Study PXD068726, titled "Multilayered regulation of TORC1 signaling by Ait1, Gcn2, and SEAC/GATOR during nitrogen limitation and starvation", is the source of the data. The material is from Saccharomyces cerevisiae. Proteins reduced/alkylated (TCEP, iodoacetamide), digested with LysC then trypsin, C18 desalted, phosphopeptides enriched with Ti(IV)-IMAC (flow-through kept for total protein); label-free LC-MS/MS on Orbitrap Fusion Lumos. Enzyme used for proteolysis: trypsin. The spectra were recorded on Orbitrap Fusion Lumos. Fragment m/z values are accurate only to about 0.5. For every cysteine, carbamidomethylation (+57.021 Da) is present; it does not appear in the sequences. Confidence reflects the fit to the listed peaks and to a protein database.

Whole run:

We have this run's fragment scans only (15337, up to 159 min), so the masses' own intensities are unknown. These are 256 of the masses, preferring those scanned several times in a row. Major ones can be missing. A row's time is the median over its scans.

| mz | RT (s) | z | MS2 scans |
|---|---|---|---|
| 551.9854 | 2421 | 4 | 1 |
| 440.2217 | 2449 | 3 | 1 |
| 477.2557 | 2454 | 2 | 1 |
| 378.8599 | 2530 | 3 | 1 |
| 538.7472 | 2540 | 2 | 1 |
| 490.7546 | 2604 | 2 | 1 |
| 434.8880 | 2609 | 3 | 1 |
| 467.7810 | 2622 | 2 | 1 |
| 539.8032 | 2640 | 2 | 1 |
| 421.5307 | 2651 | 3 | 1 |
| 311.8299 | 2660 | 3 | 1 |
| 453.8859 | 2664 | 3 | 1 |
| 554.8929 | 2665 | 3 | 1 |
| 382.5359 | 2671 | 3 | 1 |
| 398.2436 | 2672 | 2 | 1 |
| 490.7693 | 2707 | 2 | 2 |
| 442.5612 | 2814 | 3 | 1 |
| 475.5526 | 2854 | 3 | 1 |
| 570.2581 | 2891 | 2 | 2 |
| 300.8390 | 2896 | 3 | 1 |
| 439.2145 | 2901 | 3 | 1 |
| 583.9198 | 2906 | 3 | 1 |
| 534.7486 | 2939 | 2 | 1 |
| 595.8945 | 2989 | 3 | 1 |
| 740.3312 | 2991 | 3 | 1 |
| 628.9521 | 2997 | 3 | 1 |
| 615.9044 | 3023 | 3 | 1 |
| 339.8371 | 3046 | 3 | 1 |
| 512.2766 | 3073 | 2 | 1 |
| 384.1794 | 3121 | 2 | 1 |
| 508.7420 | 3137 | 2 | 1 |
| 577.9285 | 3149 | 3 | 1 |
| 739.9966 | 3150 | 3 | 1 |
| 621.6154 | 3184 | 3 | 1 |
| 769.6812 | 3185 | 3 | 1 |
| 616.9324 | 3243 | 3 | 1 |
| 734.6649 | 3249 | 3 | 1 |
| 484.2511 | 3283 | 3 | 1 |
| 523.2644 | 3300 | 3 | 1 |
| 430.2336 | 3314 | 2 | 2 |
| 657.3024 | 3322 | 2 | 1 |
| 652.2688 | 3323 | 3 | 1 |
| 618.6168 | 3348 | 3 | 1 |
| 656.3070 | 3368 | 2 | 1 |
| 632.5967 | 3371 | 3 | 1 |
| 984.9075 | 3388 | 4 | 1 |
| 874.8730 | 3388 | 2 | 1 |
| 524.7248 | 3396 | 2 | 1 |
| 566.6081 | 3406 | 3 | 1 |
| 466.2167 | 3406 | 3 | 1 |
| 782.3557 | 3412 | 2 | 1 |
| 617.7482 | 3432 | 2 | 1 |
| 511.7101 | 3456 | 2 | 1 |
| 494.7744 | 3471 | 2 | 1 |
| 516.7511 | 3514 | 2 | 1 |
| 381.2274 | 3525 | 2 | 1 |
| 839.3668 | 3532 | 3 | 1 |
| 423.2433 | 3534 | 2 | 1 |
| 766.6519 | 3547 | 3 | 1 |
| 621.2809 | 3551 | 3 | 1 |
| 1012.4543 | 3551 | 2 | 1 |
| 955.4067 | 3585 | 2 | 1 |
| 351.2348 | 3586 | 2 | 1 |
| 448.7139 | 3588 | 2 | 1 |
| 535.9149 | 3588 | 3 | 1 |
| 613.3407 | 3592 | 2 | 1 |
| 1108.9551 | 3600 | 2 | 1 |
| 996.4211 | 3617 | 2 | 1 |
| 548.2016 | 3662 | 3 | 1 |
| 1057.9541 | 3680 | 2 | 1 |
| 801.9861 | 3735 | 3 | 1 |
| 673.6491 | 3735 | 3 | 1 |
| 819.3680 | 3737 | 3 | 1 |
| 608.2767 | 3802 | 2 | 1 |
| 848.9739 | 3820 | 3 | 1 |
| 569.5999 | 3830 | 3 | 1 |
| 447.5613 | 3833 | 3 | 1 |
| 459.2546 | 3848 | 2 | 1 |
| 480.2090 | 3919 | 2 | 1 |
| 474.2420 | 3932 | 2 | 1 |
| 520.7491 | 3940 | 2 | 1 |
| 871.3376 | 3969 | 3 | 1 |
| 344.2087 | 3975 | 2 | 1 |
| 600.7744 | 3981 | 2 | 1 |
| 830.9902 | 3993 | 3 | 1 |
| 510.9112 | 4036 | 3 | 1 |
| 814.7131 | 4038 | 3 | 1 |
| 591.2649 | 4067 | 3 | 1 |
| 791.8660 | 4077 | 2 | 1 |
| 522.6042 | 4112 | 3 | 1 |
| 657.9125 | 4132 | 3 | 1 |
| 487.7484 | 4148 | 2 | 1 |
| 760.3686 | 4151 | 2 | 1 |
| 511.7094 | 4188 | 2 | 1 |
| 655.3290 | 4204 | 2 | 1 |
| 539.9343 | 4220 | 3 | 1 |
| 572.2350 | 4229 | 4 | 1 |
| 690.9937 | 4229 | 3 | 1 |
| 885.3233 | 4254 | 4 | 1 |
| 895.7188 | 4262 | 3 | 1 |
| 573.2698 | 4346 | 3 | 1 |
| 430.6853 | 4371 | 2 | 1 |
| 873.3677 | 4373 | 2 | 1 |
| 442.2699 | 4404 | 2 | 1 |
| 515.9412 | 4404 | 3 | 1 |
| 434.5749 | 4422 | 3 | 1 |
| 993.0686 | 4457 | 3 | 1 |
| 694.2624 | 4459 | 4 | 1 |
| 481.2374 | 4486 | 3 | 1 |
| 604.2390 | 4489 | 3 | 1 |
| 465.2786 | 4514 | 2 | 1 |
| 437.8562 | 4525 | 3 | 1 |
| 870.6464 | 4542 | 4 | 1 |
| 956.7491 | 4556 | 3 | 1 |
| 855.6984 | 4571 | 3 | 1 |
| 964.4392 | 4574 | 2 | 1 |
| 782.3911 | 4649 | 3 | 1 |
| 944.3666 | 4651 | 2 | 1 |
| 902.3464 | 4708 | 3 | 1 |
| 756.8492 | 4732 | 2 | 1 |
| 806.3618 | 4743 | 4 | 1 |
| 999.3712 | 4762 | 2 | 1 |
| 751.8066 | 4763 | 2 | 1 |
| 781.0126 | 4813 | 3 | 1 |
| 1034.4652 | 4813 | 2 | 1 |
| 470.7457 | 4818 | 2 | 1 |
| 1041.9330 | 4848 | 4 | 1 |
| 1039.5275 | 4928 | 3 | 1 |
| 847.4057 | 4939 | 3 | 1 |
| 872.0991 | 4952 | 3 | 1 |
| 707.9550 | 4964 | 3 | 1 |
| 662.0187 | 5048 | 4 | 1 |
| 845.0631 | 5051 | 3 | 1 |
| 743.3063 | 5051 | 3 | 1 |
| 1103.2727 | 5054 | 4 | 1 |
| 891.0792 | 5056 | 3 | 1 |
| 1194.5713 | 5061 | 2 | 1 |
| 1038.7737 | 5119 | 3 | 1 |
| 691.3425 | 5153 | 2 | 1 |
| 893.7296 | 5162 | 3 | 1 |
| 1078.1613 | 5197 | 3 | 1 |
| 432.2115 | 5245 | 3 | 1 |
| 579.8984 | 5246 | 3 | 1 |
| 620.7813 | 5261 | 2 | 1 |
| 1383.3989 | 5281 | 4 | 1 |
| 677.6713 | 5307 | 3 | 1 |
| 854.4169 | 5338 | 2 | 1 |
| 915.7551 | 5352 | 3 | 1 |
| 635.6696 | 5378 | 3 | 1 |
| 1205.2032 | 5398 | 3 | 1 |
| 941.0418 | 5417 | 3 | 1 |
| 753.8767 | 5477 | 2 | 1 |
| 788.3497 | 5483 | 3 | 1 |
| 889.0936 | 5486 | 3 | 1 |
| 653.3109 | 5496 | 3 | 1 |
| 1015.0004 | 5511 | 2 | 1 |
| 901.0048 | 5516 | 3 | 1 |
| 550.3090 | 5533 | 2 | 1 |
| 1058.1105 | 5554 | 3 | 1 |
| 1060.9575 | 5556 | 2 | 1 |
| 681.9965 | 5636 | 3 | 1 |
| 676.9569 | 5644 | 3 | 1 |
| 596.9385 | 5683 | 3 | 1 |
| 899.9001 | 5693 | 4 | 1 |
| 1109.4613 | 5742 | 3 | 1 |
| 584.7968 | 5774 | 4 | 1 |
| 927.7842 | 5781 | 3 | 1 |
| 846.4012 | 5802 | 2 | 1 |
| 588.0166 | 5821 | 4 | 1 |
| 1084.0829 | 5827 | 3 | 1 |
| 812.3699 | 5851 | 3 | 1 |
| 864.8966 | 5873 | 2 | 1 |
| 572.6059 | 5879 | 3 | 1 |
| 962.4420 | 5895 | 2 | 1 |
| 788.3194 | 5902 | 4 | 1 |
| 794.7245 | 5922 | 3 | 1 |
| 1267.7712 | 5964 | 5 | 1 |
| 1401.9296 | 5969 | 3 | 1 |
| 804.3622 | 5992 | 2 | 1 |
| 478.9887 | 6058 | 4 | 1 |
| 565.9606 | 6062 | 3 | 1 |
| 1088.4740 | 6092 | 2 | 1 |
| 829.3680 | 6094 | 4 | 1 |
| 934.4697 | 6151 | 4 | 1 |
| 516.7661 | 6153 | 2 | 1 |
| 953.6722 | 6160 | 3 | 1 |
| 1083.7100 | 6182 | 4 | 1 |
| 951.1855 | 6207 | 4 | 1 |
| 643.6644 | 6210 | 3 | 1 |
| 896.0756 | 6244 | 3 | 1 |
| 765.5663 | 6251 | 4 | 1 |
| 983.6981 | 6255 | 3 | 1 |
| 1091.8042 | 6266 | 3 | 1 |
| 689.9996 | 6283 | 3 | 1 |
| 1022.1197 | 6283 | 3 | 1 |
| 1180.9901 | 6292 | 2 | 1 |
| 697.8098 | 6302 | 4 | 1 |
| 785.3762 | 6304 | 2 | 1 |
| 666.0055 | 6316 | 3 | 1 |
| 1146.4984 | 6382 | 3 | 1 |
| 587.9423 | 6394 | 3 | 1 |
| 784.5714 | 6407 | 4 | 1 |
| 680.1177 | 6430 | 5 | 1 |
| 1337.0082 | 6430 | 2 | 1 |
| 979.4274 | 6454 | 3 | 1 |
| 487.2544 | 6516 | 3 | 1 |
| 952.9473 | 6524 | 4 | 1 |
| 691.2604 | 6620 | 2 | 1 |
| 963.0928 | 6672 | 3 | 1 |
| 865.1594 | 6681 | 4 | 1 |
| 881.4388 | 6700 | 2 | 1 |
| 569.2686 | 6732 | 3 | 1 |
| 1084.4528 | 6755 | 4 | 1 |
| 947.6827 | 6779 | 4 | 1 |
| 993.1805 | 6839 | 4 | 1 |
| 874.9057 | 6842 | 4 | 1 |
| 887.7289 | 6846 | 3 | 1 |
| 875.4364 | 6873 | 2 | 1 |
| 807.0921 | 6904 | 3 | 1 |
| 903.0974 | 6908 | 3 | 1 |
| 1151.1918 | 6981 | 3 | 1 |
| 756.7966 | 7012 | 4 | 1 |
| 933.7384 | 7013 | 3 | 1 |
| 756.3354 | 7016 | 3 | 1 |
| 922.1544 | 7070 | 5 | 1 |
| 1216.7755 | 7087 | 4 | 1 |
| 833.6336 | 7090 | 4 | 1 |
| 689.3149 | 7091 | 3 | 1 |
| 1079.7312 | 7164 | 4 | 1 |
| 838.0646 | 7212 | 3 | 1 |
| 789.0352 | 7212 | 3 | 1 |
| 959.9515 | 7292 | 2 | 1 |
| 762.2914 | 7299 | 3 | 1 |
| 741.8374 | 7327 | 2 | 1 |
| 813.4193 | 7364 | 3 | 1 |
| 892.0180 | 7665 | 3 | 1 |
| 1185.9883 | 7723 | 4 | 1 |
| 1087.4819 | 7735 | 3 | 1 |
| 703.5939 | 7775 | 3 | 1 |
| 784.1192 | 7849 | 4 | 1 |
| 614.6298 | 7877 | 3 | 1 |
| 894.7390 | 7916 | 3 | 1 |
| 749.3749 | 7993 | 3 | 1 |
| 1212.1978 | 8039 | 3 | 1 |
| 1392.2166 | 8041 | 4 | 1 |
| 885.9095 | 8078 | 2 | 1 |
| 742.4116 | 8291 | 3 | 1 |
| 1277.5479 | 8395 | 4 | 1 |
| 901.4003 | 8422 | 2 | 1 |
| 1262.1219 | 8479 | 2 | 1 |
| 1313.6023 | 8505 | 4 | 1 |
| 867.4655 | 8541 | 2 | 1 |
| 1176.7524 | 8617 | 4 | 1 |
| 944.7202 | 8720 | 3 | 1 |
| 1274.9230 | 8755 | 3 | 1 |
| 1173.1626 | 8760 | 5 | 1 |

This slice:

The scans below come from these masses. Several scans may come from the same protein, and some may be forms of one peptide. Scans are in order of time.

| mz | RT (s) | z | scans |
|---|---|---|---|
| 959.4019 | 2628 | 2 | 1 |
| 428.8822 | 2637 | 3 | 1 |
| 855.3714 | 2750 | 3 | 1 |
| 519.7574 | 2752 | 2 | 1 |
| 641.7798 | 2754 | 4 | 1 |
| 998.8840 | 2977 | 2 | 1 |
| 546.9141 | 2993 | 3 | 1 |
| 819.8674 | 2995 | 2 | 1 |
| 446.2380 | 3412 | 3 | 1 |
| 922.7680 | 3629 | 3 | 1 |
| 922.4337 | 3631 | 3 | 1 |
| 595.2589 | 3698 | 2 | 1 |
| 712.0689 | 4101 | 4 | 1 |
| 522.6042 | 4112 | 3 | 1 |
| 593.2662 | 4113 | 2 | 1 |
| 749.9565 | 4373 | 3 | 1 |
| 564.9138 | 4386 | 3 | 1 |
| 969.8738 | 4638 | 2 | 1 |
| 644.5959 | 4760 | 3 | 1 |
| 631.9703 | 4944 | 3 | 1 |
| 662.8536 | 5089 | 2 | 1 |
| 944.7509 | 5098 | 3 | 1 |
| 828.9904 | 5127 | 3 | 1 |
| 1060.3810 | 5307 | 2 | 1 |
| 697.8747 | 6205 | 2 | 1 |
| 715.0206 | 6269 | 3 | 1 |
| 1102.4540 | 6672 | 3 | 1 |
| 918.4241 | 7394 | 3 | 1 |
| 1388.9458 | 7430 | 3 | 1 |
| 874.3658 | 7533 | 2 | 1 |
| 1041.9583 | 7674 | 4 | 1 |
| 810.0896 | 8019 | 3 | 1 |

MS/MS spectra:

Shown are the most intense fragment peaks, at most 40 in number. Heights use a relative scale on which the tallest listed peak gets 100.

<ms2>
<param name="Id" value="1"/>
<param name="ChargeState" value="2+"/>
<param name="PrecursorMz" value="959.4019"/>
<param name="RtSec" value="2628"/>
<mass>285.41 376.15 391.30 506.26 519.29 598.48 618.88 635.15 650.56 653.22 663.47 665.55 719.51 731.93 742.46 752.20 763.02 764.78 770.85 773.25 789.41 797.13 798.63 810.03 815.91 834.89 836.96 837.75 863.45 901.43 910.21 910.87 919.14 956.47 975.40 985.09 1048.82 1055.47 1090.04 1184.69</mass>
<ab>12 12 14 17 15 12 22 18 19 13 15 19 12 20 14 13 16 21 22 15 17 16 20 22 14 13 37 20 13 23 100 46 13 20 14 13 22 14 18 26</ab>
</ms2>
Fragment assignments: {"y3": 391.30, "y4": 506.26, "y5": 635.15, "y7": 863.45, "b2": 285.41, "b9-H3PO4": 956.47, "b10-H3PO4": 1055.47, "b11-H3PO4": 1184.69, "b15-H3PO4++": 836.96, "precursor-H3PO4++": 910.21}
Interpretation: KRAASEES[+79.9663]DVEEDEDK picked at isotope +1
Confidence in the match: low
Other possibilities: KRAAS[+79.9663]EESDVEEDEDK picked at isotope +1 (very low)

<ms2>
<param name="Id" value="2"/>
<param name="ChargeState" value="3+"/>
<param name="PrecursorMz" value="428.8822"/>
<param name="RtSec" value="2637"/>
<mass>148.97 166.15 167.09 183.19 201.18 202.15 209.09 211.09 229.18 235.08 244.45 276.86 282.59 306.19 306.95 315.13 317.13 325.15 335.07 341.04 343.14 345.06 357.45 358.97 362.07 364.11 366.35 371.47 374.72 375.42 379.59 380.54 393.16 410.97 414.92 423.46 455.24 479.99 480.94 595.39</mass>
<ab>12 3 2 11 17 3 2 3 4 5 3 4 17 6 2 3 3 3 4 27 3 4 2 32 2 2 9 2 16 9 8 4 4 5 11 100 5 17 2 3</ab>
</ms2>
Fragment assignments: {"b2": 229.18, "y3-H3PO4": 341.04, "y4-H3PO4": 455.24, "y5-H3PO4++": 306.19, "y6-H3PO4++": 374.72, "y8-H3PO4++": 479.99, "a2": 201.18, "b7-H2O++ or y6-H2O++": 414.92}
Interpretation: EVIPHRNPS[+79.9663]R
Confidence in the match: very high
Other possibilities: none close

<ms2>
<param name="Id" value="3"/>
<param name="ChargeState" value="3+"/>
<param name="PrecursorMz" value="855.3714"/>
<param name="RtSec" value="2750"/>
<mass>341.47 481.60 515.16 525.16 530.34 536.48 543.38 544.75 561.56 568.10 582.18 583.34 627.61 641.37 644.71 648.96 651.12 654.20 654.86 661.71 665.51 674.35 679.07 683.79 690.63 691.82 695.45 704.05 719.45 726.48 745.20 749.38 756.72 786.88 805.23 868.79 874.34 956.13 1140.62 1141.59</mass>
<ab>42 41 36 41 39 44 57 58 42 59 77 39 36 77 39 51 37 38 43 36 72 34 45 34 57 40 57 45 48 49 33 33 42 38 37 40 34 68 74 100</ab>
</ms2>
Fragment assignments: {"y6": 582.18, "y7": 695.45, "y12": 1140.62, "y13++": 654.20, "b15++": 805.23, "y6 isotope": 583.34}
Interpretation: DTTRSPSHSNSSS[+79.9663]PSSSSLSSSSSK
Confidence in the match: low
Other possibilities: DTTRSPSHSNSS[+79.9663]SPSSSSLSSSSSK (very low); DTTRS[+79.9663]PSHSNSSSPSSSSLSSSSSK (very low); DTTRSPSHSNS[+79.9663]SSPSSSSLSSSSSK (very low)

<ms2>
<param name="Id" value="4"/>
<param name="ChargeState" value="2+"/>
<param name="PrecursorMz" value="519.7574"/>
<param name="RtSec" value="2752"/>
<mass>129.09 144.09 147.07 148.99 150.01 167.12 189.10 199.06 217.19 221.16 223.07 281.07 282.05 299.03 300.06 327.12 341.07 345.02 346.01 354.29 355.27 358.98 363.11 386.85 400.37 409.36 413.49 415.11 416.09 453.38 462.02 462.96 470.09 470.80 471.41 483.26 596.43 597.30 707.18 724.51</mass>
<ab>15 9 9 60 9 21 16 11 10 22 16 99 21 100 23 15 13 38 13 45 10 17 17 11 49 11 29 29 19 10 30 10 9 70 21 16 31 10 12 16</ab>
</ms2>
Fragment assignments: {"y1": 147.07, "y3": 400.37, "b2": 217.19, "b3": 345.02, "y1-H2O": 129.09, "y4-H3PO4": 483.26, "y5-H3PO4": 596.43, "y5-H3PO4++": 299.03, "y6-H3PO4": 724.51, "b2-H2O": 199.06, "b3-H2O": 327.12, "a2": 189.10, "precursor-H3PO4++": 470.80, "y5-H3PO4 isotope": 597.30}
Interpretation: DTQLT[+79.9663]PRK
Confidence in the match: high
Other possibilities: none close

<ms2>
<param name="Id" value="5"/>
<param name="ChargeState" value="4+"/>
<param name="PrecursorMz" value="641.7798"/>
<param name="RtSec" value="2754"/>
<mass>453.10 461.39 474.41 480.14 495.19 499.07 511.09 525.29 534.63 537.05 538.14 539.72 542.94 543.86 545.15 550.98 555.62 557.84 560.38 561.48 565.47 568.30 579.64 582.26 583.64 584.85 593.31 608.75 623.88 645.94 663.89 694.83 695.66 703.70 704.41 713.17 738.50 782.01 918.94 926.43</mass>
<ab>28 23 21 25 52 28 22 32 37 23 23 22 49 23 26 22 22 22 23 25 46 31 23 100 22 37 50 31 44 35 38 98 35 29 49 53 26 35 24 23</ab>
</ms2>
Fragment assignments: {"y5": 495.19, "y6": 582.26, "b4": 474.41, "b13++": 713.17, "b15+++": 537.05, "b13-H3PO4++": 663.89, "b18-H2O++": 926.43}
Interpretation: DTTRSPSHSNSSS[+79.9663]PSSSSLSSSSSK
Confidence in the match: very low
Other possibilities: DTTRS[+79.9663]PSHSNSSSPSSSSLSSSSSK (very low); DTTRSPS[+79.9663]HSNSSSPSSSSLSSSSSK (very low); DTTRSPSHS[+79.9663]NSSSPSSSSLSSSSSK (very low)

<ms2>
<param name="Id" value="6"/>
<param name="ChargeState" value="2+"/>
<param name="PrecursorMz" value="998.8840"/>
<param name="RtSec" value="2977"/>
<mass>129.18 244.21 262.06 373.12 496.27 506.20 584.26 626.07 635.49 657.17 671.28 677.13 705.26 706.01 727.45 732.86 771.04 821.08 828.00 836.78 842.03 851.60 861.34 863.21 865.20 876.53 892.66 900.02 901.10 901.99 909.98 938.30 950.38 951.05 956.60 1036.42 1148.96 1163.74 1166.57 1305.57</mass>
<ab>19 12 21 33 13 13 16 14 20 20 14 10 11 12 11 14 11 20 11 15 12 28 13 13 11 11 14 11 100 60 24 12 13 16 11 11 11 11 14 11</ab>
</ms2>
Fragment assignments: {"y2": 262.06, "y4": 506.20, "y7": 863.21, "y1-H2O": 129.18, "y3-H2O": 373.12, "y11-H3PO4": 1305.57, "b5-H3PO4": 496.27, "b6-H2O": 705.26, "b9-H3PO4": 1036.42, "precursor-H3PO4++": 950.38}
Interpretation: KRAAS[+79.9663]EES[+79.9663]DVEEDEDK
Confidence in the match: high
Other possibilities: none close

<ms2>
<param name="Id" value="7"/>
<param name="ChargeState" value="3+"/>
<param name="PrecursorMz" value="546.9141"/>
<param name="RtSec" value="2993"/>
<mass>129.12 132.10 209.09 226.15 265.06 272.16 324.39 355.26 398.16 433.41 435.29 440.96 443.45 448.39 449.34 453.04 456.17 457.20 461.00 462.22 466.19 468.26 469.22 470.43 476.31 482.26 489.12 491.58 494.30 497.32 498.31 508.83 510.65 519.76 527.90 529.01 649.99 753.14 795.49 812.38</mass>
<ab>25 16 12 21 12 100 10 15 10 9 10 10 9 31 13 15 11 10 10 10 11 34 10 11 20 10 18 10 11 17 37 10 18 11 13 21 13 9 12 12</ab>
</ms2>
Fragment assignments: {"y2": 272.16, "y3": 453.04, "y6": 795.49, "y6++": 398.16, "y7++": 456.17, "y8++": 519.76, "y3-H3PO4": 355.26, "y4-H3PO4": 468.26, "y7-H3PO4": 812.38, "y9-H3PO4++": 527.90, "y11-H3PO4++": 649.99, "b2-NH3": 226.15, "y4-H3PO4 isotope": 469.22}
Interpretation: NQDENKDTQLT[+79.9663]PR
Confidence in the match: very high
Other possibilities: none close

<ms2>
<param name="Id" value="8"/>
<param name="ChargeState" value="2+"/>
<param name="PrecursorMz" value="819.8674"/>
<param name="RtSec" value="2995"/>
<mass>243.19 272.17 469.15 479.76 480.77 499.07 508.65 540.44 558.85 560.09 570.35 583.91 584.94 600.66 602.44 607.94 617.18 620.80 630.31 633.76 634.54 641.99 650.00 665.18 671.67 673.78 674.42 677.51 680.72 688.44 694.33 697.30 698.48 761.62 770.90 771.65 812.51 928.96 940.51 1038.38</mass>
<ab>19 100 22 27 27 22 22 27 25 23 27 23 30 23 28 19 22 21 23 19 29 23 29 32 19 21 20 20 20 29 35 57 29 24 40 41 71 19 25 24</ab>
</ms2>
Fragment assignments: {"y2": 272.17, "y5": 694.33, "y8": 1038.38, "b2": 243.19, "y6-H3PO4": 697.30, "y7-H3PO4": 812.51, "y8-H3PO4": 940.51, "y11-H3PO4++": 650.00, "b4-H2O": 469.15, "precursor-H3PO4++": 770.90, "y6-H3PO4 isotope": 698.48}
Interpretation: NQDENKDTQLT[+79.9663]PR
Confidence in the match: moderate
Other possibilities: NQDENKDT[+79.9663]QLTPR (very low)

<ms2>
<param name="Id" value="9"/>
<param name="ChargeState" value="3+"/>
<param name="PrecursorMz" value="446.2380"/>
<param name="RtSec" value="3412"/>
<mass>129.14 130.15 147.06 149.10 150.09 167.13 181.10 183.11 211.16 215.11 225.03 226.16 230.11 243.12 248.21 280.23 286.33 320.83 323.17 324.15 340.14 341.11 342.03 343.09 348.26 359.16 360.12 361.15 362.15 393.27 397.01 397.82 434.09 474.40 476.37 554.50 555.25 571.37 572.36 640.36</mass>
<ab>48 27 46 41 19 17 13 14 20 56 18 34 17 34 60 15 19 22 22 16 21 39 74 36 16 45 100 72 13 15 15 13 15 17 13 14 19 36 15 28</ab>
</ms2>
Fragment assignments: {"y1": 147.06, "y2": 248.21, "y3++": 181.10, "y4": 474.40, "y5": 571.37, "y5++": 286.33, "b2": 243.12, "y1-H2O": 129.14, "y2-H2O": 230.11, "y6-H3PO4": 640.36, "y6-H3PO4++": 320.83, "b3-NH3": 340.14, "a2": 215.11, "y5 isotope": 572.36}
Interpretation: LENNKS[+79.9663]PILTK
Confidence in the match: very high
Other possibilities: none close

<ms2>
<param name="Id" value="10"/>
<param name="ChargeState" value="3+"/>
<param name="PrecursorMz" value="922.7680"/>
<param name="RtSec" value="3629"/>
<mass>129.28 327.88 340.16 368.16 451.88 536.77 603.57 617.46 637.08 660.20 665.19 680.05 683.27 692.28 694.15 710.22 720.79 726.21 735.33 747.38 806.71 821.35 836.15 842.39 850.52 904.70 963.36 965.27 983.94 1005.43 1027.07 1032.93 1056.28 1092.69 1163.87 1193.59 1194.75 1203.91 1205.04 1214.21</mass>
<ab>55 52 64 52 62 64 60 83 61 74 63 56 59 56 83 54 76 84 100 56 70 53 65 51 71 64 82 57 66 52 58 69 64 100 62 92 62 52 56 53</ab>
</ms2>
Fragment assignments: {"y6": 692.28, "y7": 806.71, "y9": 1005.43, "y10": 1092.69, "y11": 1193.59, "y14++": 747.38, "b3": 340.16, "b11++": 637.08, "y11 isotope": 1194.75}
Interpretation: TTHT[+79.9663]PNRSSPLSNVTSAQNSSSQQR picked at isotope +1
Confidence in the match: low
Other possibilities: TTHTPNRSS[+79.9663]PLSNVTSAQNSSSQQR picked at isotope +1 (very low); TTHTPNRS[+79.9663]SPLSNVTSAQNSSSQQR picked at isotope +1 (very low)

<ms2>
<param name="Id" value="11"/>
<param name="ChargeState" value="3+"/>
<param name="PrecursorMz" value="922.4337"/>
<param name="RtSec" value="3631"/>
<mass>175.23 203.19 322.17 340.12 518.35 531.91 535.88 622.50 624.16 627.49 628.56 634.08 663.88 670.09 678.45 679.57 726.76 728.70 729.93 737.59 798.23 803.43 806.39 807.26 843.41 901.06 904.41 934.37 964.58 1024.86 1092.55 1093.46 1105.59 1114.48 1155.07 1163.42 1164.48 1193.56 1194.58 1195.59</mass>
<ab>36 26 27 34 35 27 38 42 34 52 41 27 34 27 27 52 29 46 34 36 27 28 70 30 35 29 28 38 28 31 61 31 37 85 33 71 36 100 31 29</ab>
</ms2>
Fragment assignments: {"y1": 175.23, "y4": 518.35, "y7": 806.39, "y8": 934.37, "y10": 1092.55, "y11": 1193.56, "b2": 203.19, "b3": 340.12, "b9++": 531.91, "b13++": 737.59, "b3-H2O": 322.17, "b9-H3PO4": 964.58, "y22-H2O+++ or y15++": 803.43, "y7 isotope": 807.26, "y10 isotope": 1093.46, "y11 isotope": 1194.58}
Interpretation: TTHT[+79.9663]PNRSSPLSNVTSAQNSSSQQR
Confidence in the match: low
Other possibilities: TTHTPNRSS[+79.9663]PLSNVTSAQNSSSQQR (low); TTHTPNRS[+79.9663]SPLSNVTSAQNSSSQQR (very low)

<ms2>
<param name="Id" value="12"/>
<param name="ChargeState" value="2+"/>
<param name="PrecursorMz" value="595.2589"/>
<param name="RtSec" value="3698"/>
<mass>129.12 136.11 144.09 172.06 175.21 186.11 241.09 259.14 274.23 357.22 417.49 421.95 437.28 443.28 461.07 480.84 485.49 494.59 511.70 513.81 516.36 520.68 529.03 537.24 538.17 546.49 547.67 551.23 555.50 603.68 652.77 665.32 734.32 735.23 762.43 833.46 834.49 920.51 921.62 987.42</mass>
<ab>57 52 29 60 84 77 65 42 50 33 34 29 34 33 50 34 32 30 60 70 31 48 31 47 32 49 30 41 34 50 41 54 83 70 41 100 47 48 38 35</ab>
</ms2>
Fragment assignments: {"y1": 175.21, "y2": 274.23, "y3": 437.28, "y4": 551.23, "y5": 665.32, "b2": 172.06, "b3": 259.14, "y6-H3PO4": 734.32, "y7-H3PO4": 833.46, "y8-H3PO4": 920.51, "b3-H2O": 241.09, "a2": 144.09, "precursor-H3PO4++": 546.49, "Imm-Y": 136.11, "y7-H3PO4 isotope": 834.49}
Interpretation: NGSVS[+79.9663]NNYVR
Confidence in the match: very high
Other possibilities: none close

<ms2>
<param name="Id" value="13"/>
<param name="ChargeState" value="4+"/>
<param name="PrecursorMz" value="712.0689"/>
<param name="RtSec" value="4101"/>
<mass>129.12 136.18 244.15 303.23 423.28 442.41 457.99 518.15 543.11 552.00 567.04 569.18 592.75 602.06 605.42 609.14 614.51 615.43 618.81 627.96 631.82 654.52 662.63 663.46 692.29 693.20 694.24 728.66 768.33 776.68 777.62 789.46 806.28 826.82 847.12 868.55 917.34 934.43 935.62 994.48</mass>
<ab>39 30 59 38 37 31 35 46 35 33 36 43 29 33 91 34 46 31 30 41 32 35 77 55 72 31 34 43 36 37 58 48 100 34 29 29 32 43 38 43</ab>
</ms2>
Fragment assignments: {"y2": 303.23, "y4": 518.15, "y5": 605.42, "y6": 692.29, "y7": 806.28, "y8": 934.43, "b13++": 777.62, "b14++": 826.82, "b16+++": 614.51, "b11-H3PO4++": 627.96, "b15-H2O++": 868.55, "y6 isotope": 693.20}
Interpretation: TTHT[+79.9663]PNRSS[+79.9663]PLSNVTSAQNSSSQQR
Confidence in the match: low
Other possibilities: T[+79.9663]THTPNRSS[+79.9663]PLSNVTSAQNSSSQQR (very low); TTHT[+79.9663]PNRS[+79.9663]SPLSNVTSAQNSSSQQR (very low); TT[+79.9663]HTPNRSS[+79.9663]PLSNVTSAQNSSSQQR (very low)

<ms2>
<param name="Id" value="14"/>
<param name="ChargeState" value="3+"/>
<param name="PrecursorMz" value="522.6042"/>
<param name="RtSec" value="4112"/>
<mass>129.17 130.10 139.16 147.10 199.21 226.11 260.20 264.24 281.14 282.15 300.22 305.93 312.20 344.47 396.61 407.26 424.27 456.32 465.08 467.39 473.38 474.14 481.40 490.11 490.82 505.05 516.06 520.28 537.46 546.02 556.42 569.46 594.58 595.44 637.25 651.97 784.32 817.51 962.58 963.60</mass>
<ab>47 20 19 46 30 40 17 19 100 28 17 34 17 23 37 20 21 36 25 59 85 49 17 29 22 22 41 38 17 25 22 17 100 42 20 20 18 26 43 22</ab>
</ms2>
Fragment assignments: {"y1": 147.10, "y9": 962.58, "y10++": 546.02, "y11++": 594.58, "y11+++": 396.61, "y1-H2O": 129.17, "y2-H2O": 226.11, "b3-H3PO4": 281.14, "b9-H3PO4++ or y13+++": 467.39, "b10-H3PO4++ or b9++": 516.06, "precursor-H3PO4+++": 490.11, "y9 isotope": 963.60}
Interpretation: S[+79.9663]PNPQSLARPPPPK
Confidence in the match: high
Other possibilities: none close

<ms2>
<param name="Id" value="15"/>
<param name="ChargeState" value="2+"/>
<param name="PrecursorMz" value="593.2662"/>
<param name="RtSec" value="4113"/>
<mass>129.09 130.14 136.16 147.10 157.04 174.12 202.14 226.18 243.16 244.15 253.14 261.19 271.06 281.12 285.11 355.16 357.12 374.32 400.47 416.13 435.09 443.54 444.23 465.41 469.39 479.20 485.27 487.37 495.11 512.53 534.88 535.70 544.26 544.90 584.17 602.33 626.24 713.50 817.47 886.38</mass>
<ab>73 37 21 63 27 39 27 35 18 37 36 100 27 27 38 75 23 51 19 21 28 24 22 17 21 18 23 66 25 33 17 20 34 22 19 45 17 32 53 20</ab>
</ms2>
Fragment assignments: {"y1": 147.10, "y2": 261.19, "y3": 374.32, "y4": 487.37, "y5": 602.33, "y7": 817.47, "b2": 202.14, "b5": 584.17, "y1-H2O": 129.09, "y2-H2O": 243.16, "y4-H2O": 469.39, "y8-H3PO4": 886.38, "b3-H3PO4": 271.06, "a2": 174.12, "precursor-H3PO4++": 544.26}
Interpretation: NSS[+79.9663]SQDLLNK
Confidence in the match: moderate
Other possibilities: NS[+79.9663]SSQDLLNK (very low)

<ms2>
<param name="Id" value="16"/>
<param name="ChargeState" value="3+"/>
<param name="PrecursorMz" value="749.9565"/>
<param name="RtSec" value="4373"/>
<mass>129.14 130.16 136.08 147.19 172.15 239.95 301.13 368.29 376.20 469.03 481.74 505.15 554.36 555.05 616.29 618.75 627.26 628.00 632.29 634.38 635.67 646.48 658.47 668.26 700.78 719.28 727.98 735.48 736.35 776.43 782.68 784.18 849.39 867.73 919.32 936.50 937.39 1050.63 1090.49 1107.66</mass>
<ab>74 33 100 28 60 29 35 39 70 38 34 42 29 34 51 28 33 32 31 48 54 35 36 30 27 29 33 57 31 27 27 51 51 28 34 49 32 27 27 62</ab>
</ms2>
Fragment assignments: {"y1": 147.19, "y3": 376.20, "y4": 505.15, "y5": 634.38, "y6": 735.48, "y6++": 368.29, "y7": 849.39, "y8": 936.50, "y8++": 469.03, "y9": 1050.63, "y10": 1107.66, "y10++": 554.36, "y11++": 635.67, "b2": 172.15, "b3": 301.13, "y1-H2O": 129.14, "y10-NH3": 1090.49, "y13-H3PO4++": 727.98, "Imm-Y": 136.08, "y6 isotope": 736.35, "y8 isotope": 937.39}
Interpretation: NGES[+79.9663]DLS[+79.9663]DYGNSNTEETKK
Confidence in the match: very high
Other possibilities: none close

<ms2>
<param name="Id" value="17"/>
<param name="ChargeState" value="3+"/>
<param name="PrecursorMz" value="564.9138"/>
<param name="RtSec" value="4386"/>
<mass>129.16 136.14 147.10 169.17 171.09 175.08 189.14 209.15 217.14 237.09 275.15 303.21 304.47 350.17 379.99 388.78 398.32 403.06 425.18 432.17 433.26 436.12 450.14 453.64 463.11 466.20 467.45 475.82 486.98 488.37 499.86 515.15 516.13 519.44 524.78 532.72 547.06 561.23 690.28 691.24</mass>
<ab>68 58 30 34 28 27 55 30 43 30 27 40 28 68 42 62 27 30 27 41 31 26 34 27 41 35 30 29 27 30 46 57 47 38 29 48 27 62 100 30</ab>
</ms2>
Fragment assignments: {"y1": 175.08, "y2": 303.21, "y3": 432.17, "y4": 561.23, "y5": 690.28, "b2": 237.09, "b3": 350.17, "b7-H3PO4++": 388.78, "a2": 209.15, "precursor-H3PO4+++": 532.72, "y5 isotope": 691.24}
Interpretation: HVIIT[+79.9663]DDEEEEQR
Confidence in the match: very high
Other possibilities: none close

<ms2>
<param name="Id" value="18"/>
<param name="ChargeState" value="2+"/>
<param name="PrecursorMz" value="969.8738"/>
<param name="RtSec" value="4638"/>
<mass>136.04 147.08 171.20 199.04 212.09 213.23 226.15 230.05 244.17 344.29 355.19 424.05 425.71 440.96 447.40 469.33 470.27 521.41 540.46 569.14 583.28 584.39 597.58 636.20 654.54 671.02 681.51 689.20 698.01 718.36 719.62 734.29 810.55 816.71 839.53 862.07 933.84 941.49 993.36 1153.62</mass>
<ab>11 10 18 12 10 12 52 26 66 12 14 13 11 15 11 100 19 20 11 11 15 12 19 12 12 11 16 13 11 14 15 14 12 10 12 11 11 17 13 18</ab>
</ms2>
Fragment assignments: {"y1": 147.08, "y2": 244.17, "y4": 469.33, "y8": 941.49, "b2": 230.05, "b3": 344.29, "y2-H2O": 226.15, "y3-NH3": 355.19, "y10-H3PO4": 1153.62, "b2-H2O": 212.09, "b2-NH3": 213.23, "b4-H2O": 440.96, "b6-NH3": 671.02, "y4 isotope": 470.27}
Interpretation: DNNDDNT[+79.9663]EELDDPQPK
Confidence in the match: very high
Other possibilities: none close

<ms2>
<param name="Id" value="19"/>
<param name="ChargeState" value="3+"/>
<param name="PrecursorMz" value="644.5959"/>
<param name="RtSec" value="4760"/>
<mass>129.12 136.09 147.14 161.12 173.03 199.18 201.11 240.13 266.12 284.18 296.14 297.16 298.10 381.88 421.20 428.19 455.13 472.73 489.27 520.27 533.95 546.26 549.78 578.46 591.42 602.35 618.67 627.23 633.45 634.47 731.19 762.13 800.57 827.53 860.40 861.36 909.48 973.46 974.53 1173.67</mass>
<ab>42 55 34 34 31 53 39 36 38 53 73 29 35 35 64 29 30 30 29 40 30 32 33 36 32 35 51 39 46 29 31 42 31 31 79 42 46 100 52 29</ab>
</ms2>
Fragment assignments: {"y1": 147.14, "y2": 284.18, "y3": 421.20, "y4": 520.27, "y5": 633.45, "y6++": 381.88, "y7": 909.48, "y7++": 455.13, "y10++": 627.23, "y1-H2O": 129.12, "y2-H2O": 266.12, "b6-H2O": 762.13}
Interpretation: TS[+79.9663]S[+79.9663]ENTNEFEIVHHK
Confidence in the match: very low
Other possibilities: T[+79.9663]S[+79.9663]SENTNEFEIVHHK (very low); T[+79.9663]SS[+79.9663]ENTNEFEIVHHK (very low)

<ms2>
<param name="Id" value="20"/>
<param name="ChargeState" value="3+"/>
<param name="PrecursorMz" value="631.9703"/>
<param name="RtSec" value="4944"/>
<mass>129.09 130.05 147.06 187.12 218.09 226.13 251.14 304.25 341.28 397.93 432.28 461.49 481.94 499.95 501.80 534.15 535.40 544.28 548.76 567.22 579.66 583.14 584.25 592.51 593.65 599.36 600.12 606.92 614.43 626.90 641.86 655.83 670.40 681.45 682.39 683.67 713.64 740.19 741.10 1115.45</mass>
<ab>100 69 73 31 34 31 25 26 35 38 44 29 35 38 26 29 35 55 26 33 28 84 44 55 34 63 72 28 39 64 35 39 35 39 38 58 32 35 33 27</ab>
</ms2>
Fragment assignments: {"y1": 147.06, "y2": 218.09, "y5": 544.28, "y6": 681.45, "y7++": 397.93, "y10++": 606.92, "b4": 481.94, "y1-H2O": 129.09, "b9-H3PO4++": 501.80, "b10-H3PO4": 1115.45, "b11-H3PO4++": 626.90, "precursor-H3PO4+++": 599.36}
Interpretation: KGES[+79.9663]LSECELHLNVAK
Confidence in the match: moderate
Other possibilities: KGESLS[+79.9663]ECELHLNVAK (very low)

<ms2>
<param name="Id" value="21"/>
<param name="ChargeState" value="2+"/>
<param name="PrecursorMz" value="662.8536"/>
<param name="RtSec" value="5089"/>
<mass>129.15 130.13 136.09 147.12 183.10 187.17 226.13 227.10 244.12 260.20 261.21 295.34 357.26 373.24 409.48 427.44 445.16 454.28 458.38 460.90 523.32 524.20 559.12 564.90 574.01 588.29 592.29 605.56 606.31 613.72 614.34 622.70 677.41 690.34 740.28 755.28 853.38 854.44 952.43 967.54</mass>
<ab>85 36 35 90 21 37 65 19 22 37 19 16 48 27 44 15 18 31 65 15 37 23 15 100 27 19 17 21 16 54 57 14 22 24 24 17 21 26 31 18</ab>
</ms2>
Fragment assignments: {"y1": 147.12, "y2": 260.20, "y3": 373.24, "b2": 244.12, "b4": 445.16, "b6": 740.28, "b7": 853.38, "b8": 952.43, "y1-H2O": 129.15, "y4-H2O": 454.28, "b2-H2O": 226.13, "b7-H3PO4": 755.28, "b8-H3PO4": 854.44, "b9-H3PO4": 967.54, "precursor-H3PO4++": 614.34}
Interpretation: KDSNT[+79.9663]NIVLLK
Confidence in the match: moderate
Other possibilities: KDS[+79.9663]NTNIVLLK (very low)

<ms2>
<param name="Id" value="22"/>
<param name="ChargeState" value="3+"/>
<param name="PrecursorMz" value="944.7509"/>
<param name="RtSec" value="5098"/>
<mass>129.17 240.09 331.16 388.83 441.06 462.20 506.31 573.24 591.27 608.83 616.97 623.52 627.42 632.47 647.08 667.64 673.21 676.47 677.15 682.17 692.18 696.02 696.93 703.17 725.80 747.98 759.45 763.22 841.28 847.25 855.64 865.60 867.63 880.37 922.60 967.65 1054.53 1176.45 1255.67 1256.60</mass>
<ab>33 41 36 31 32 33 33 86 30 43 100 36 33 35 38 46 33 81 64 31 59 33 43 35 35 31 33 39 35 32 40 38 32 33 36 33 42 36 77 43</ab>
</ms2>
Fragment assignments: {"y4": 462.20, "y5": 591.27, "y6": 692.18, "y8": 880.37, "y9": 967.65, "y10": 1054.53, "y13": 1255.67, "b10++": 616.97, "y1-H2O": 129.17, "b4 or y8++": 441.06, "y13 isotope": 1256.60}
Interpretation: SPQQFQHS[+79.9663]PDFVVGGSSSSTTENNSK
Confidence in the match: moderate
Other possibilities: S[+79.9663]PQQFQHSPDFVVGGSSSSTTENNSK (very low)

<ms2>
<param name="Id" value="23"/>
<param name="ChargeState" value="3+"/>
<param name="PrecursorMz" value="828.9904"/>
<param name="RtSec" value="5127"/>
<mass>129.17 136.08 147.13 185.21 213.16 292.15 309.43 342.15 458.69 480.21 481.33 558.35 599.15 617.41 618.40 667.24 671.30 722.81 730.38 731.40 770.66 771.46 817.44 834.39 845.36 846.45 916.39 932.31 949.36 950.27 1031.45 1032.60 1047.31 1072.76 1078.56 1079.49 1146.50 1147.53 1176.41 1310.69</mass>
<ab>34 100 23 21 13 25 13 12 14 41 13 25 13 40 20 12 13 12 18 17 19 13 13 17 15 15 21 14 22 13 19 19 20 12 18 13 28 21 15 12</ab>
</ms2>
Fragment assignments: {"y1": 147.13, "y4": 480.21, "y5": 617.41, "y5++": 309.43, "y6": 730.38, "y7": 845.36, "y8": 916.39, "y8++": 458.69, "y9": 1031.45, "y10": 1146.50, "b2": 292.15, "b7": 932.31, "b8": 1047.31, "b9": 1176.41, "y1-H2O": 129.17, "b7-H3PO4": 834.39, "b8-H3PO4": 949.36, "Imm-Y": 136.08, "y4 isotope": 481.33, "y5 isotope": 618.40, "b8-H3PO4 isotope": 950.27, "y10 isotope": 1147.53}
Interpretation: KYS[+79.9663]DNEDDEYDDADLHGFEK
Confidence in the match: high
Other possibilities: KY[+79.9663]SDNEDDEYDDADLHGFEK (very low)

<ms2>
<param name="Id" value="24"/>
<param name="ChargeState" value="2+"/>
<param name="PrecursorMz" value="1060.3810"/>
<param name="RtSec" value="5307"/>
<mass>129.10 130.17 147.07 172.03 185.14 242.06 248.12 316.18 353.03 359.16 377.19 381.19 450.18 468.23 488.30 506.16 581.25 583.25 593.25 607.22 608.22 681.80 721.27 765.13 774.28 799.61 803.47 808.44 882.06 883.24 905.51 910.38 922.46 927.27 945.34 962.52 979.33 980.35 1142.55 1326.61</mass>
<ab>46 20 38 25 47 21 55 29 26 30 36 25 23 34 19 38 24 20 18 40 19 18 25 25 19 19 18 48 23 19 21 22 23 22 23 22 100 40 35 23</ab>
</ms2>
Relative to scan 16, this peptide measures about 128.10 Da lighter. Recurring here: that scan's b2 and y1. Moved by the same mass: scan 16's y3 to 248.12 (y2 here), y4 to 377.19 (y3 here), y5 to 506.16 (y4 here), y6 to 607.22 (y5 here), y7 to 721.27 (y6 here).
Fragment assignments: {"y1": 147.07, "y2": 248.12, "y3": 377.19, "y4": 506.16, "y5": 607.22, "y6": 721.27, "y7": 808.44, "y8": 922.46, "y9": 979.33, "y10": 1142.55, "y15++": 910.38, "b2": 172.03, "b4": 468.23, "b5": 583.25, "y1-H2O": 129.10, "y3-H2O": 359.16, "y12-H3PO4": 1326.61, "b4-H2O": 450.18, "b7-H3PO4": 765.13, "y5 isotope": 608.22, "y9 isotope": 980.35}
Interpretation: NGES[+79.9663]DLS[+79.9663]DYGNSNTEETK
Confidence in the match: very high
Other possibilities: none close

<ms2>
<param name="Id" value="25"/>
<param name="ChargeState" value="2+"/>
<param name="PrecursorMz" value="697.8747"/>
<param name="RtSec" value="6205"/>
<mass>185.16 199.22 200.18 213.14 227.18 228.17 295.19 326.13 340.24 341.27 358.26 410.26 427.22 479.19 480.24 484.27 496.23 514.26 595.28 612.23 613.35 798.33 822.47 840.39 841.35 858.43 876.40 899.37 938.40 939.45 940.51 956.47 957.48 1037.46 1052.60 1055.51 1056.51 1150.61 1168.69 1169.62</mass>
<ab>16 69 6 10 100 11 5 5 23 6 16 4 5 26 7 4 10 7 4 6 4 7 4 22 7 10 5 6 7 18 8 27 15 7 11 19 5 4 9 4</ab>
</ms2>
Fragment assignments: {"y3": 358.26, "y5": 612.23, "y7": 798.33, "y8": 899.37, "y9": 956.47, "y10": 1055.51, "y11": 1168.69, "b2": 227.18, "b3": 340.24, "b5": 496.23, "y4-H3PO4": 427.22, "y5-H3PO4": 514.26, "y5-NH3": 595.28, "y6-H3PO4": 613.35, "y9-H3PO4": 858.43, "y9-H2O": 938.40, "b12-H3PO4": 1150.61, "a2": 199.22, "y9++ or y10-H3PO4++": 479.19, "y9-NH3 or b10-H3PO4": 939.45, "y10 isotope": 1056.51, "y11 isotope": 1169.62}
Interpretation: ILIVGTSVSS[+79.9663]PNK
Confidence in the match: high
Other possibilities: none close

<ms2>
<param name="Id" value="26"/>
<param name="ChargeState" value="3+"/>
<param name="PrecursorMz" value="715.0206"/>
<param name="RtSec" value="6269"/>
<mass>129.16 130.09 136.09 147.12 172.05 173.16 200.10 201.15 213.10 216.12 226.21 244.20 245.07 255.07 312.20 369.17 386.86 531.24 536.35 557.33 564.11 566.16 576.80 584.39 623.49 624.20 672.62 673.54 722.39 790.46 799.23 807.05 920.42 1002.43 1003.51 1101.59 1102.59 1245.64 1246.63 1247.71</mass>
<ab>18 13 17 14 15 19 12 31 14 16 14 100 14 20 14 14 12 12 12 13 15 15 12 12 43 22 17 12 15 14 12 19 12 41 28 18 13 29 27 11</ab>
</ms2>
Fragment assignments: {"y1": 147.12, "y2": 244.20, "y9++": 566.16, "y11++": 672.62, "b2": 172.05, "y1-H2O": 129.16, "y2-H2O": 226.21, "y8-H3PO4": 920.42, "y9-H2O++": 557.33, "y11-H3PO4": 1245.64, "b3-H2O": 255.07, "b4-H2O": 369.17, "b6-NH3 or y5-NH3": 584.39, "y11-H3PO4++ or y10++": 623.49}
Interpretation: NGTNITVVPDIIS[+79.9663]HNQDPK picked at isotope +1
Confidence in the match: very high
Other possibilities: none close

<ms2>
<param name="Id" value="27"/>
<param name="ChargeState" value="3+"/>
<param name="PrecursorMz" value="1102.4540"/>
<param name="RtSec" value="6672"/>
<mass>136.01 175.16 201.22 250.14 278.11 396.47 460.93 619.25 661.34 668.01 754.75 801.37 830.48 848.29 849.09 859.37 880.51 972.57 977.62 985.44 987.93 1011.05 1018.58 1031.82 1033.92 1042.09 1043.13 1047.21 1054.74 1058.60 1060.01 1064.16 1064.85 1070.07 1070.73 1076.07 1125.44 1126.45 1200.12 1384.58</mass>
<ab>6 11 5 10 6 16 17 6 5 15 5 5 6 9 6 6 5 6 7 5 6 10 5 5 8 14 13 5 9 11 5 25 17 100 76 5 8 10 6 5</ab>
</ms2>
Fragment assignments: {"y1": 175.16, "y6++": 396.47, "y7++": 460.93, "y11++": 668.01, "y26+++": 1064.85, "b2": 278.11, "b6": 619.25, "b10": 1125.44, "y5-NH3": 661.34, "y14-H3PO4++": 848.29, "y17-H3PO4++": 1042.09, "y26-H2O+++": 1058.60, "a2": 250.14, "b18-H2O++ or b18-NH3++": 1070.73, "precursor-H3PO4+++": 1070.07, "Imm-Y": 136.01}
Interpretation: NYAGGRDEFDEEEYS[+79.9663]EGELDEIRESMR
Confidence in the match: high
Other possibilities: none close

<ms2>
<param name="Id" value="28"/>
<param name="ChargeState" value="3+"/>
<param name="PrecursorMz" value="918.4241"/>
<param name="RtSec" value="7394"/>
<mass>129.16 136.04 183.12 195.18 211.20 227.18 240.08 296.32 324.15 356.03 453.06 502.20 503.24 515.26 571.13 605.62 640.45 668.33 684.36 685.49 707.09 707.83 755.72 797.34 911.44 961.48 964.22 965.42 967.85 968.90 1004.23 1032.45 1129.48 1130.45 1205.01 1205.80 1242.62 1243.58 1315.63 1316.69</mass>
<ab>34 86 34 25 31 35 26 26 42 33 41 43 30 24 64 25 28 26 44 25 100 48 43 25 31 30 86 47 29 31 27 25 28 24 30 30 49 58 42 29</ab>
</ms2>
Fragment assignments: {"y4": 502.20, "y12++": 755.72, "b2": 211.20, "b11": 1242.62, "y1-H2O": 129.16, "y5-H3PO4": 571.13, "y6-H3PO4": 684.36, "y7-H3PO4": 797.34, "a2": 183.12, "y12-H3PO4++ or y11++": 707.09, "Imm-Y": 136.04, "y6-H3PO4 isotope": 685.49}
Interpretation: LPPPTNEESYNPPEEYLLS[+79.9663]PEEK picked at isotope +1
Confidence in the match: high
Other possibilities: none close

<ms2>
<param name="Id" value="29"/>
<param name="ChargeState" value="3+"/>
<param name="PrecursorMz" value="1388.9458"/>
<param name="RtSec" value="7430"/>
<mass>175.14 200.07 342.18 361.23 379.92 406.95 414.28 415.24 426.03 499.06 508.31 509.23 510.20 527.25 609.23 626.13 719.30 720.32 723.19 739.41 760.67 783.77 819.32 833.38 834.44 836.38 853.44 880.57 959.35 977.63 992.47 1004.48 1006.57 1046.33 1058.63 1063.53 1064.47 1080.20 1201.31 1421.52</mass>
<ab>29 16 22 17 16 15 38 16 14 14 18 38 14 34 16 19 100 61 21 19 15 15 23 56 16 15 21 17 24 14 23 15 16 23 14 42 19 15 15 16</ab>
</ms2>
Fragment assignments: {"y1": 175.14, "y2": 361.23, "y3": 508.31, "y5": 719.30, "y6": 833.38, "y8": 1063.53, "y11": 1421.52, "b4": 414.28, "b5": 527.25, "b8": 853.44, "b5-H2O": 509.23, "b6-NH3": 609.23, "b8-NH3": 836.38, "y6 isotope": 834.44}
Interpretation: NANNIVNIVSDAGANDTSNNETNNGNDDNETENPNFWR picked at isotope +1
Confidence in the match: high
Other possibilities: none close

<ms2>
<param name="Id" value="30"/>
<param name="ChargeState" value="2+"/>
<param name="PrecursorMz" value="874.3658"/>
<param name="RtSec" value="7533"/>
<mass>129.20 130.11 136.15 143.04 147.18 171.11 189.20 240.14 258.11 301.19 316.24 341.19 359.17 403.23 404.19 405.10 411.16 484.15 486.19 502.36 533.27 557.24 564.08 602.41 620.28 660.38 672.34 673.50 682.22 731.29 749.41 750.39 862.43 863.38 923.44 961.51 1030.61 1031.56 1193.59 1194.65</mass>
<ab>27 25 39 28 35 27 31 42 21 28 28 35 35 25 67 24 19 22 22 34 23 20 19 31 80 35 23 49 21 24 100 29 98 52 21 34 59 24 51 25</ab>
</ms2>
Fragment assignments: {"y1": 147.18, "y4": 404.19, "y5": 533.27, "y7": 749.41, "y8": 862.43, "y9": 961.51, "b2": 189.20, "y1-H2O": 129.20, "y10-H3PO4": 1030.61, "y11-H3PO4": 1193.59, "b2-H2O": 171.11, "b3-H2O": 258.11, "b4-H3PO4": 359.17, "y6 or b5": 620.28, "y7-H2O or y13-H3PO4++": 731.29, "Imm-Y": 136.15, "y4 isotope": 405.10, "y7 isotope": 750.39, "y8 isotope": 863.38, "y10-H3PO4 isotope": 1031.56, "y11-H3PO4 isotope": 1194.65}
Interpretation: STST[+79.9663]YS[+79.9663]VIESESGLK
Confidence in the match: low
Other possibilities: STS[+79.9663]TYS[+79.9663]VIESESGLK (very low); ST[+79.9663]STYS[+79.9663]VIESESGLK (very low); S[+79.9663]TSTYS[+79.9663]VIESESGLK (very low)

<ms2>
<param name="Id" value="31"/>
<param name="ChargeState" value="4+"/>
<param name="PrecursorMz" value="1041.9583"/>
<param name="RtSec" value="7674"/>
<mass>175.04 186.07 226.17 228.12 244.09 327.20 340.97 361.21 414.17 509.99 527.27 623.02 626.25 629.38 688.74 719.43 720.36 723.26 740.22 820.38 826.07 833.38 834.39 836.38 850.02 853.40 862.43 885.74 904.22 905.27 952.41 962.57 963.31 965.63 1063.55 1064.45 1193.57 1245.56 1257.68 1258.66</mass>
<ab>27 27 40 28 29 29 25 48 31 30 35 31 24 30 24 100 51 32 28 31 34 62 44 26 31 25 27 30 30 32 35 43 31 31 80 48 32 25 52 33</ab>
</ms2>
Fragment assignments: {"y1": 175.04, "y2": 361.21, "y5": 720.36, "y6": 834.39, "y7": 963.31, "y9": 1193.57, "b2": 186.07, "b4": 414.17, "b5": 527.27, "b6": 626.25, "b8": 853.40, "b9": 952.41, "b25++": 1257.68, "b8-NH3": 836.38}
Interpretation: NANNIVNIVSDAGANDTSNNETNNGNDDNETENPN[+0.9840]FWR
Confidence in the match: very low
Other possibilities: NANNIVNIVSDAGANDTSNNETNN[+0.9840]GNDDNETENPNFWR (very low); NANNIVNIVSDAGANDTSNNETNNGNDDNETEN[+0.9840]PNFWR (very low); NANNIVNIVSDAGANDTSNNETNNGNDDNETENPNFWR picked at isotope +1 (very low)

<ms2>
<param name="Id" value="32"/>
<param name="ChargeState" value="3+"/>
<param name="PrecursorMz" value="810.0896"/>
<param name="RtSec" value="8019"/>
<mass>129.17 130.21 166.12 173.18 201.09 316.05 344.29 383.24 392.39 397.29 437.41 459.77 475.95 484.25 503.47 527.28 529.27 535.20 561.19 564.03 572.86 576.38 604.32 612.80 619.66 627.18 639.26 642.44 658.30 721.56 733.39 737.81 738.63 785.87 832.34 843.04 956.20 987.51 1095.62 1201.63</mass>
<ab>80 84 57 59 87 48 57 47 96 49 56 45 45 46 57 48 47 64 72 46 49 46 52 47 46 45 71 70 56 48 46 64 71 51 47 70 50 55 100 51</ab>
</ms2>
Fragment assignments: {"y5": 639.26, "y6": 738.63, "y10": 1095.62, "y18++": 987.51, "b2": 201.09, "b8++": 459.77, "a2": 173.18}
Interpretation: SISS[+79.9663]PRLPLSTLANTAVTESFR picked at isotope +1
Confidence in the match: low
Other possibilities: SIS[+79.9663]SPRLPLSTLANTAVTESFR picked at isotope +1 (very low)

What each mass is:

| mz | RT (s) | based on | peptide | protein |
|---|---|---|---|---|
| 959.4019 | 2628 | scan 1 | KRAASEES[+79.9663]DVEEDEDK picked at isotope +1 (site uncertain) | ERB1 |
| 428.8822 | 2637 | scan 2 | EVIPHRNPS[+79.9663]R | TOS7 |
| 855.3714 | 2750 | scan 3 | DTTRSPSHSNSSS[+79.9663]PSSSSLSSSSSK (only a guess) | RCO1, if the peptide is right |
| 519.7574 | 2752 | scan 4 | DTQLT[+79.9663]PRK | PCT1 |
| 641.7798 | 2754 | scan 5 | DTTRSPSHSNSSS[+79.9663]PSSSSLSSSSSK (only a guess) | RCO1, if the peptide is right |
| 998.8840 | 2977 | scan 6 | KRAAS[+79.9663]EES[+79.9663]DVEEDEDK | ERB1 |
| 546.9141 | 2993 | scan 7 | NQDENKDTQLT[+79.9663]PR | PCT1 |
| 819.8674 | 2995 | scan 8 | NQDENKDTQLT[+79.9663]PR (site uncertain) | PCT1 |
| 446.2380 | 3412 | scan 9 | LENNKS[+79.9663]PILTK | MUK1 |
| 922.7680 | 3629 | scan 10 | TTHT[+79.9663]PNRSSPLSNVTSAQNSSSQQR picked at isotope +1 (only a guess) | MET4, if the peptide is right |
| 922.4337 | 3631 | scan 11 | TTHT[+79.9663]PNRSSPLSNVTSAQNSSSQQR (site uncertain) | MET4 |
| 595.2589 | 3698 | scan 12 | NGSVS[+79.9663]NNYVR | TOS7 |
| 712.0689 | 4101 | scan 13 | TTHT[+79.9663]PNRSS[+79.9663]PLSNVTSAQNSSSQQR (only a guess) | MET4, if the peptide is right |
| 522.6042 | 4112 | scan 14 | S[+79.9663]PNPQSLARPPPPK | CTK1 |
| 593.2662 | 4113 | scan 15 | NSS[+79.9663]SQDLLNK (site uncertain) | FAR11 |
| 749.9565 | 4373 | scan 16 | NGES[+79.9663]DLS[+79.9663]DYGNSNTEETKK | BFR2 |
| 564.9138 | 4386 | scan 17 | HVIIT[+79.9663]DDEEEEQR | PSH1 |
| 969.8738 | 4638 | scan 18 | DNNDDNT[+79.9663]EELDDPQPK | PSH1 |
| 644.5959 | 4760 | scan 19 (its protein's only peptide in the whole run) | TS[+79.9663]S[+79.9663]ENTNEFEIVHHK (site uncertain) | THI7 (rests on one peptide) |
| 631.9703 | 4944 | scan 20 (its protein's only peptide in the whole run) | KGES[+79.9663]LSECELHLNVAK (site uncertain) | NUP133 (rests on one peptide) |
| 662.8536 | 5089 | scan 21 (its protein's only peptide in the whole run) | KDSNT[+79.9663]NIVLLK (site uncertain) | SUR1 (rests on one peptide) |
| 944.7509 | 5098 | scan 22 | SPQQFQHS[+79.9663]PDFVVGGSSSSTTENNSK (site uncertain) | GCR1 |
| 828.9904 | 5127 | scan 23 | KYS[+79.9663]DNEDDEYDDADLHGFEK (site uncertain) | MET4 |
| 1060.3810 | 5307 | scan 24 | NGES[+79.9663]DLS[+79.9663]DYGNSNTEETK | BFR2 |
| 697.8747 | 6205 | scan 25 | ILIVGTSVSS[+79.9663]PNK | MUK1 |
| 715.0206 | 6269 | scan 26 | NGTNITVVPDIIS[+79.9663]HNQDPK picked at isotope +1 | TOS7 |
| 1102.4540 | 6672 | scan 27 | NYAGGRDEFDEEEYS[+79.9663]EGELDEIRESMR | PSH1 |
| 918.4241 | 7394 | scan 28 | LPPPTNEESYNPPEEYLLS[+79.9663]PEEK picked at isotope +1 | ERB1 |
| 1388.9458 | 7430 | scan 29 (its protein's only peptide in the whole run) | NANNIVNIVSDAGANDTSNNETNNGNDDNETENPNFWR picked at isotope +1 | GRR1 (rests on one peptide) |
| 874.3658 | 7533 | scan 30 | STST[+79.9663]YS[+79.9663]VIESESGLK (site uncertain) | TOS7 |
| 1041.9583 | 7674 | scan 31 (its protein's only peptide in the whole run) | NANNIVNIVSDAGANDTSNNETNNGNDDNETENPN[+0.9840]FWR (only a guess) | GRR1, if the peptide is right (rests on one peptide) |
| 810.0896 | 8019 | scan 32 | SISS[+79.9663]PRLPLSTLANTAVTESFR picked at isotope +1 (uncertain) | GCR1, if the peptide is right |

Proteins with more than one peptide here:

- Scans 1, 6 and 28: 2 peptides of Ribosome biogenesis protein ERB1 (ERB1, Q04660). These scans cover residues 16-31 and 329-351 of its 807 residues.
- Scans 2, 12, 26 and 30: 4 peptides of Uncharacterized membrane protein TOS7 (TOS7, Q08157). These scans cover residues 243-261, 306-330 and 366-375 of its 551 residues.
- Scans 4, 7 and 8: 2 peptides of Choline-phosphate cytidylyltransferase (PCT1, P13259). These scans cover residues 49-62 of its 424 residues.
- Scans 9 and 25: 2 peptides of Protein MUK1 (MUK1, Q02866). These scans cover residues 62-72 and 236-248 of its 612 residues.
- Scans 11 and 23: 2 peptides of Transcriptional activator of sulfur metabolism MET4 (MET4, P32389). These scans cover residues 299-323 and 562-581 of its 672 residues. Scans 10 and 13 may belong here too.
- Scans 16 and 24: 2 peptides of Protein BFR2 (BFR2, Q06631). These scans cover residues 38-56 of its 534 residues.
- Scans 17, 18 and 27: 3 peptides of RING finger protein PSH1 (PSH1, Q12161). These scans cover residues 177-203, 306-318 and 376-391 of its 406 residues.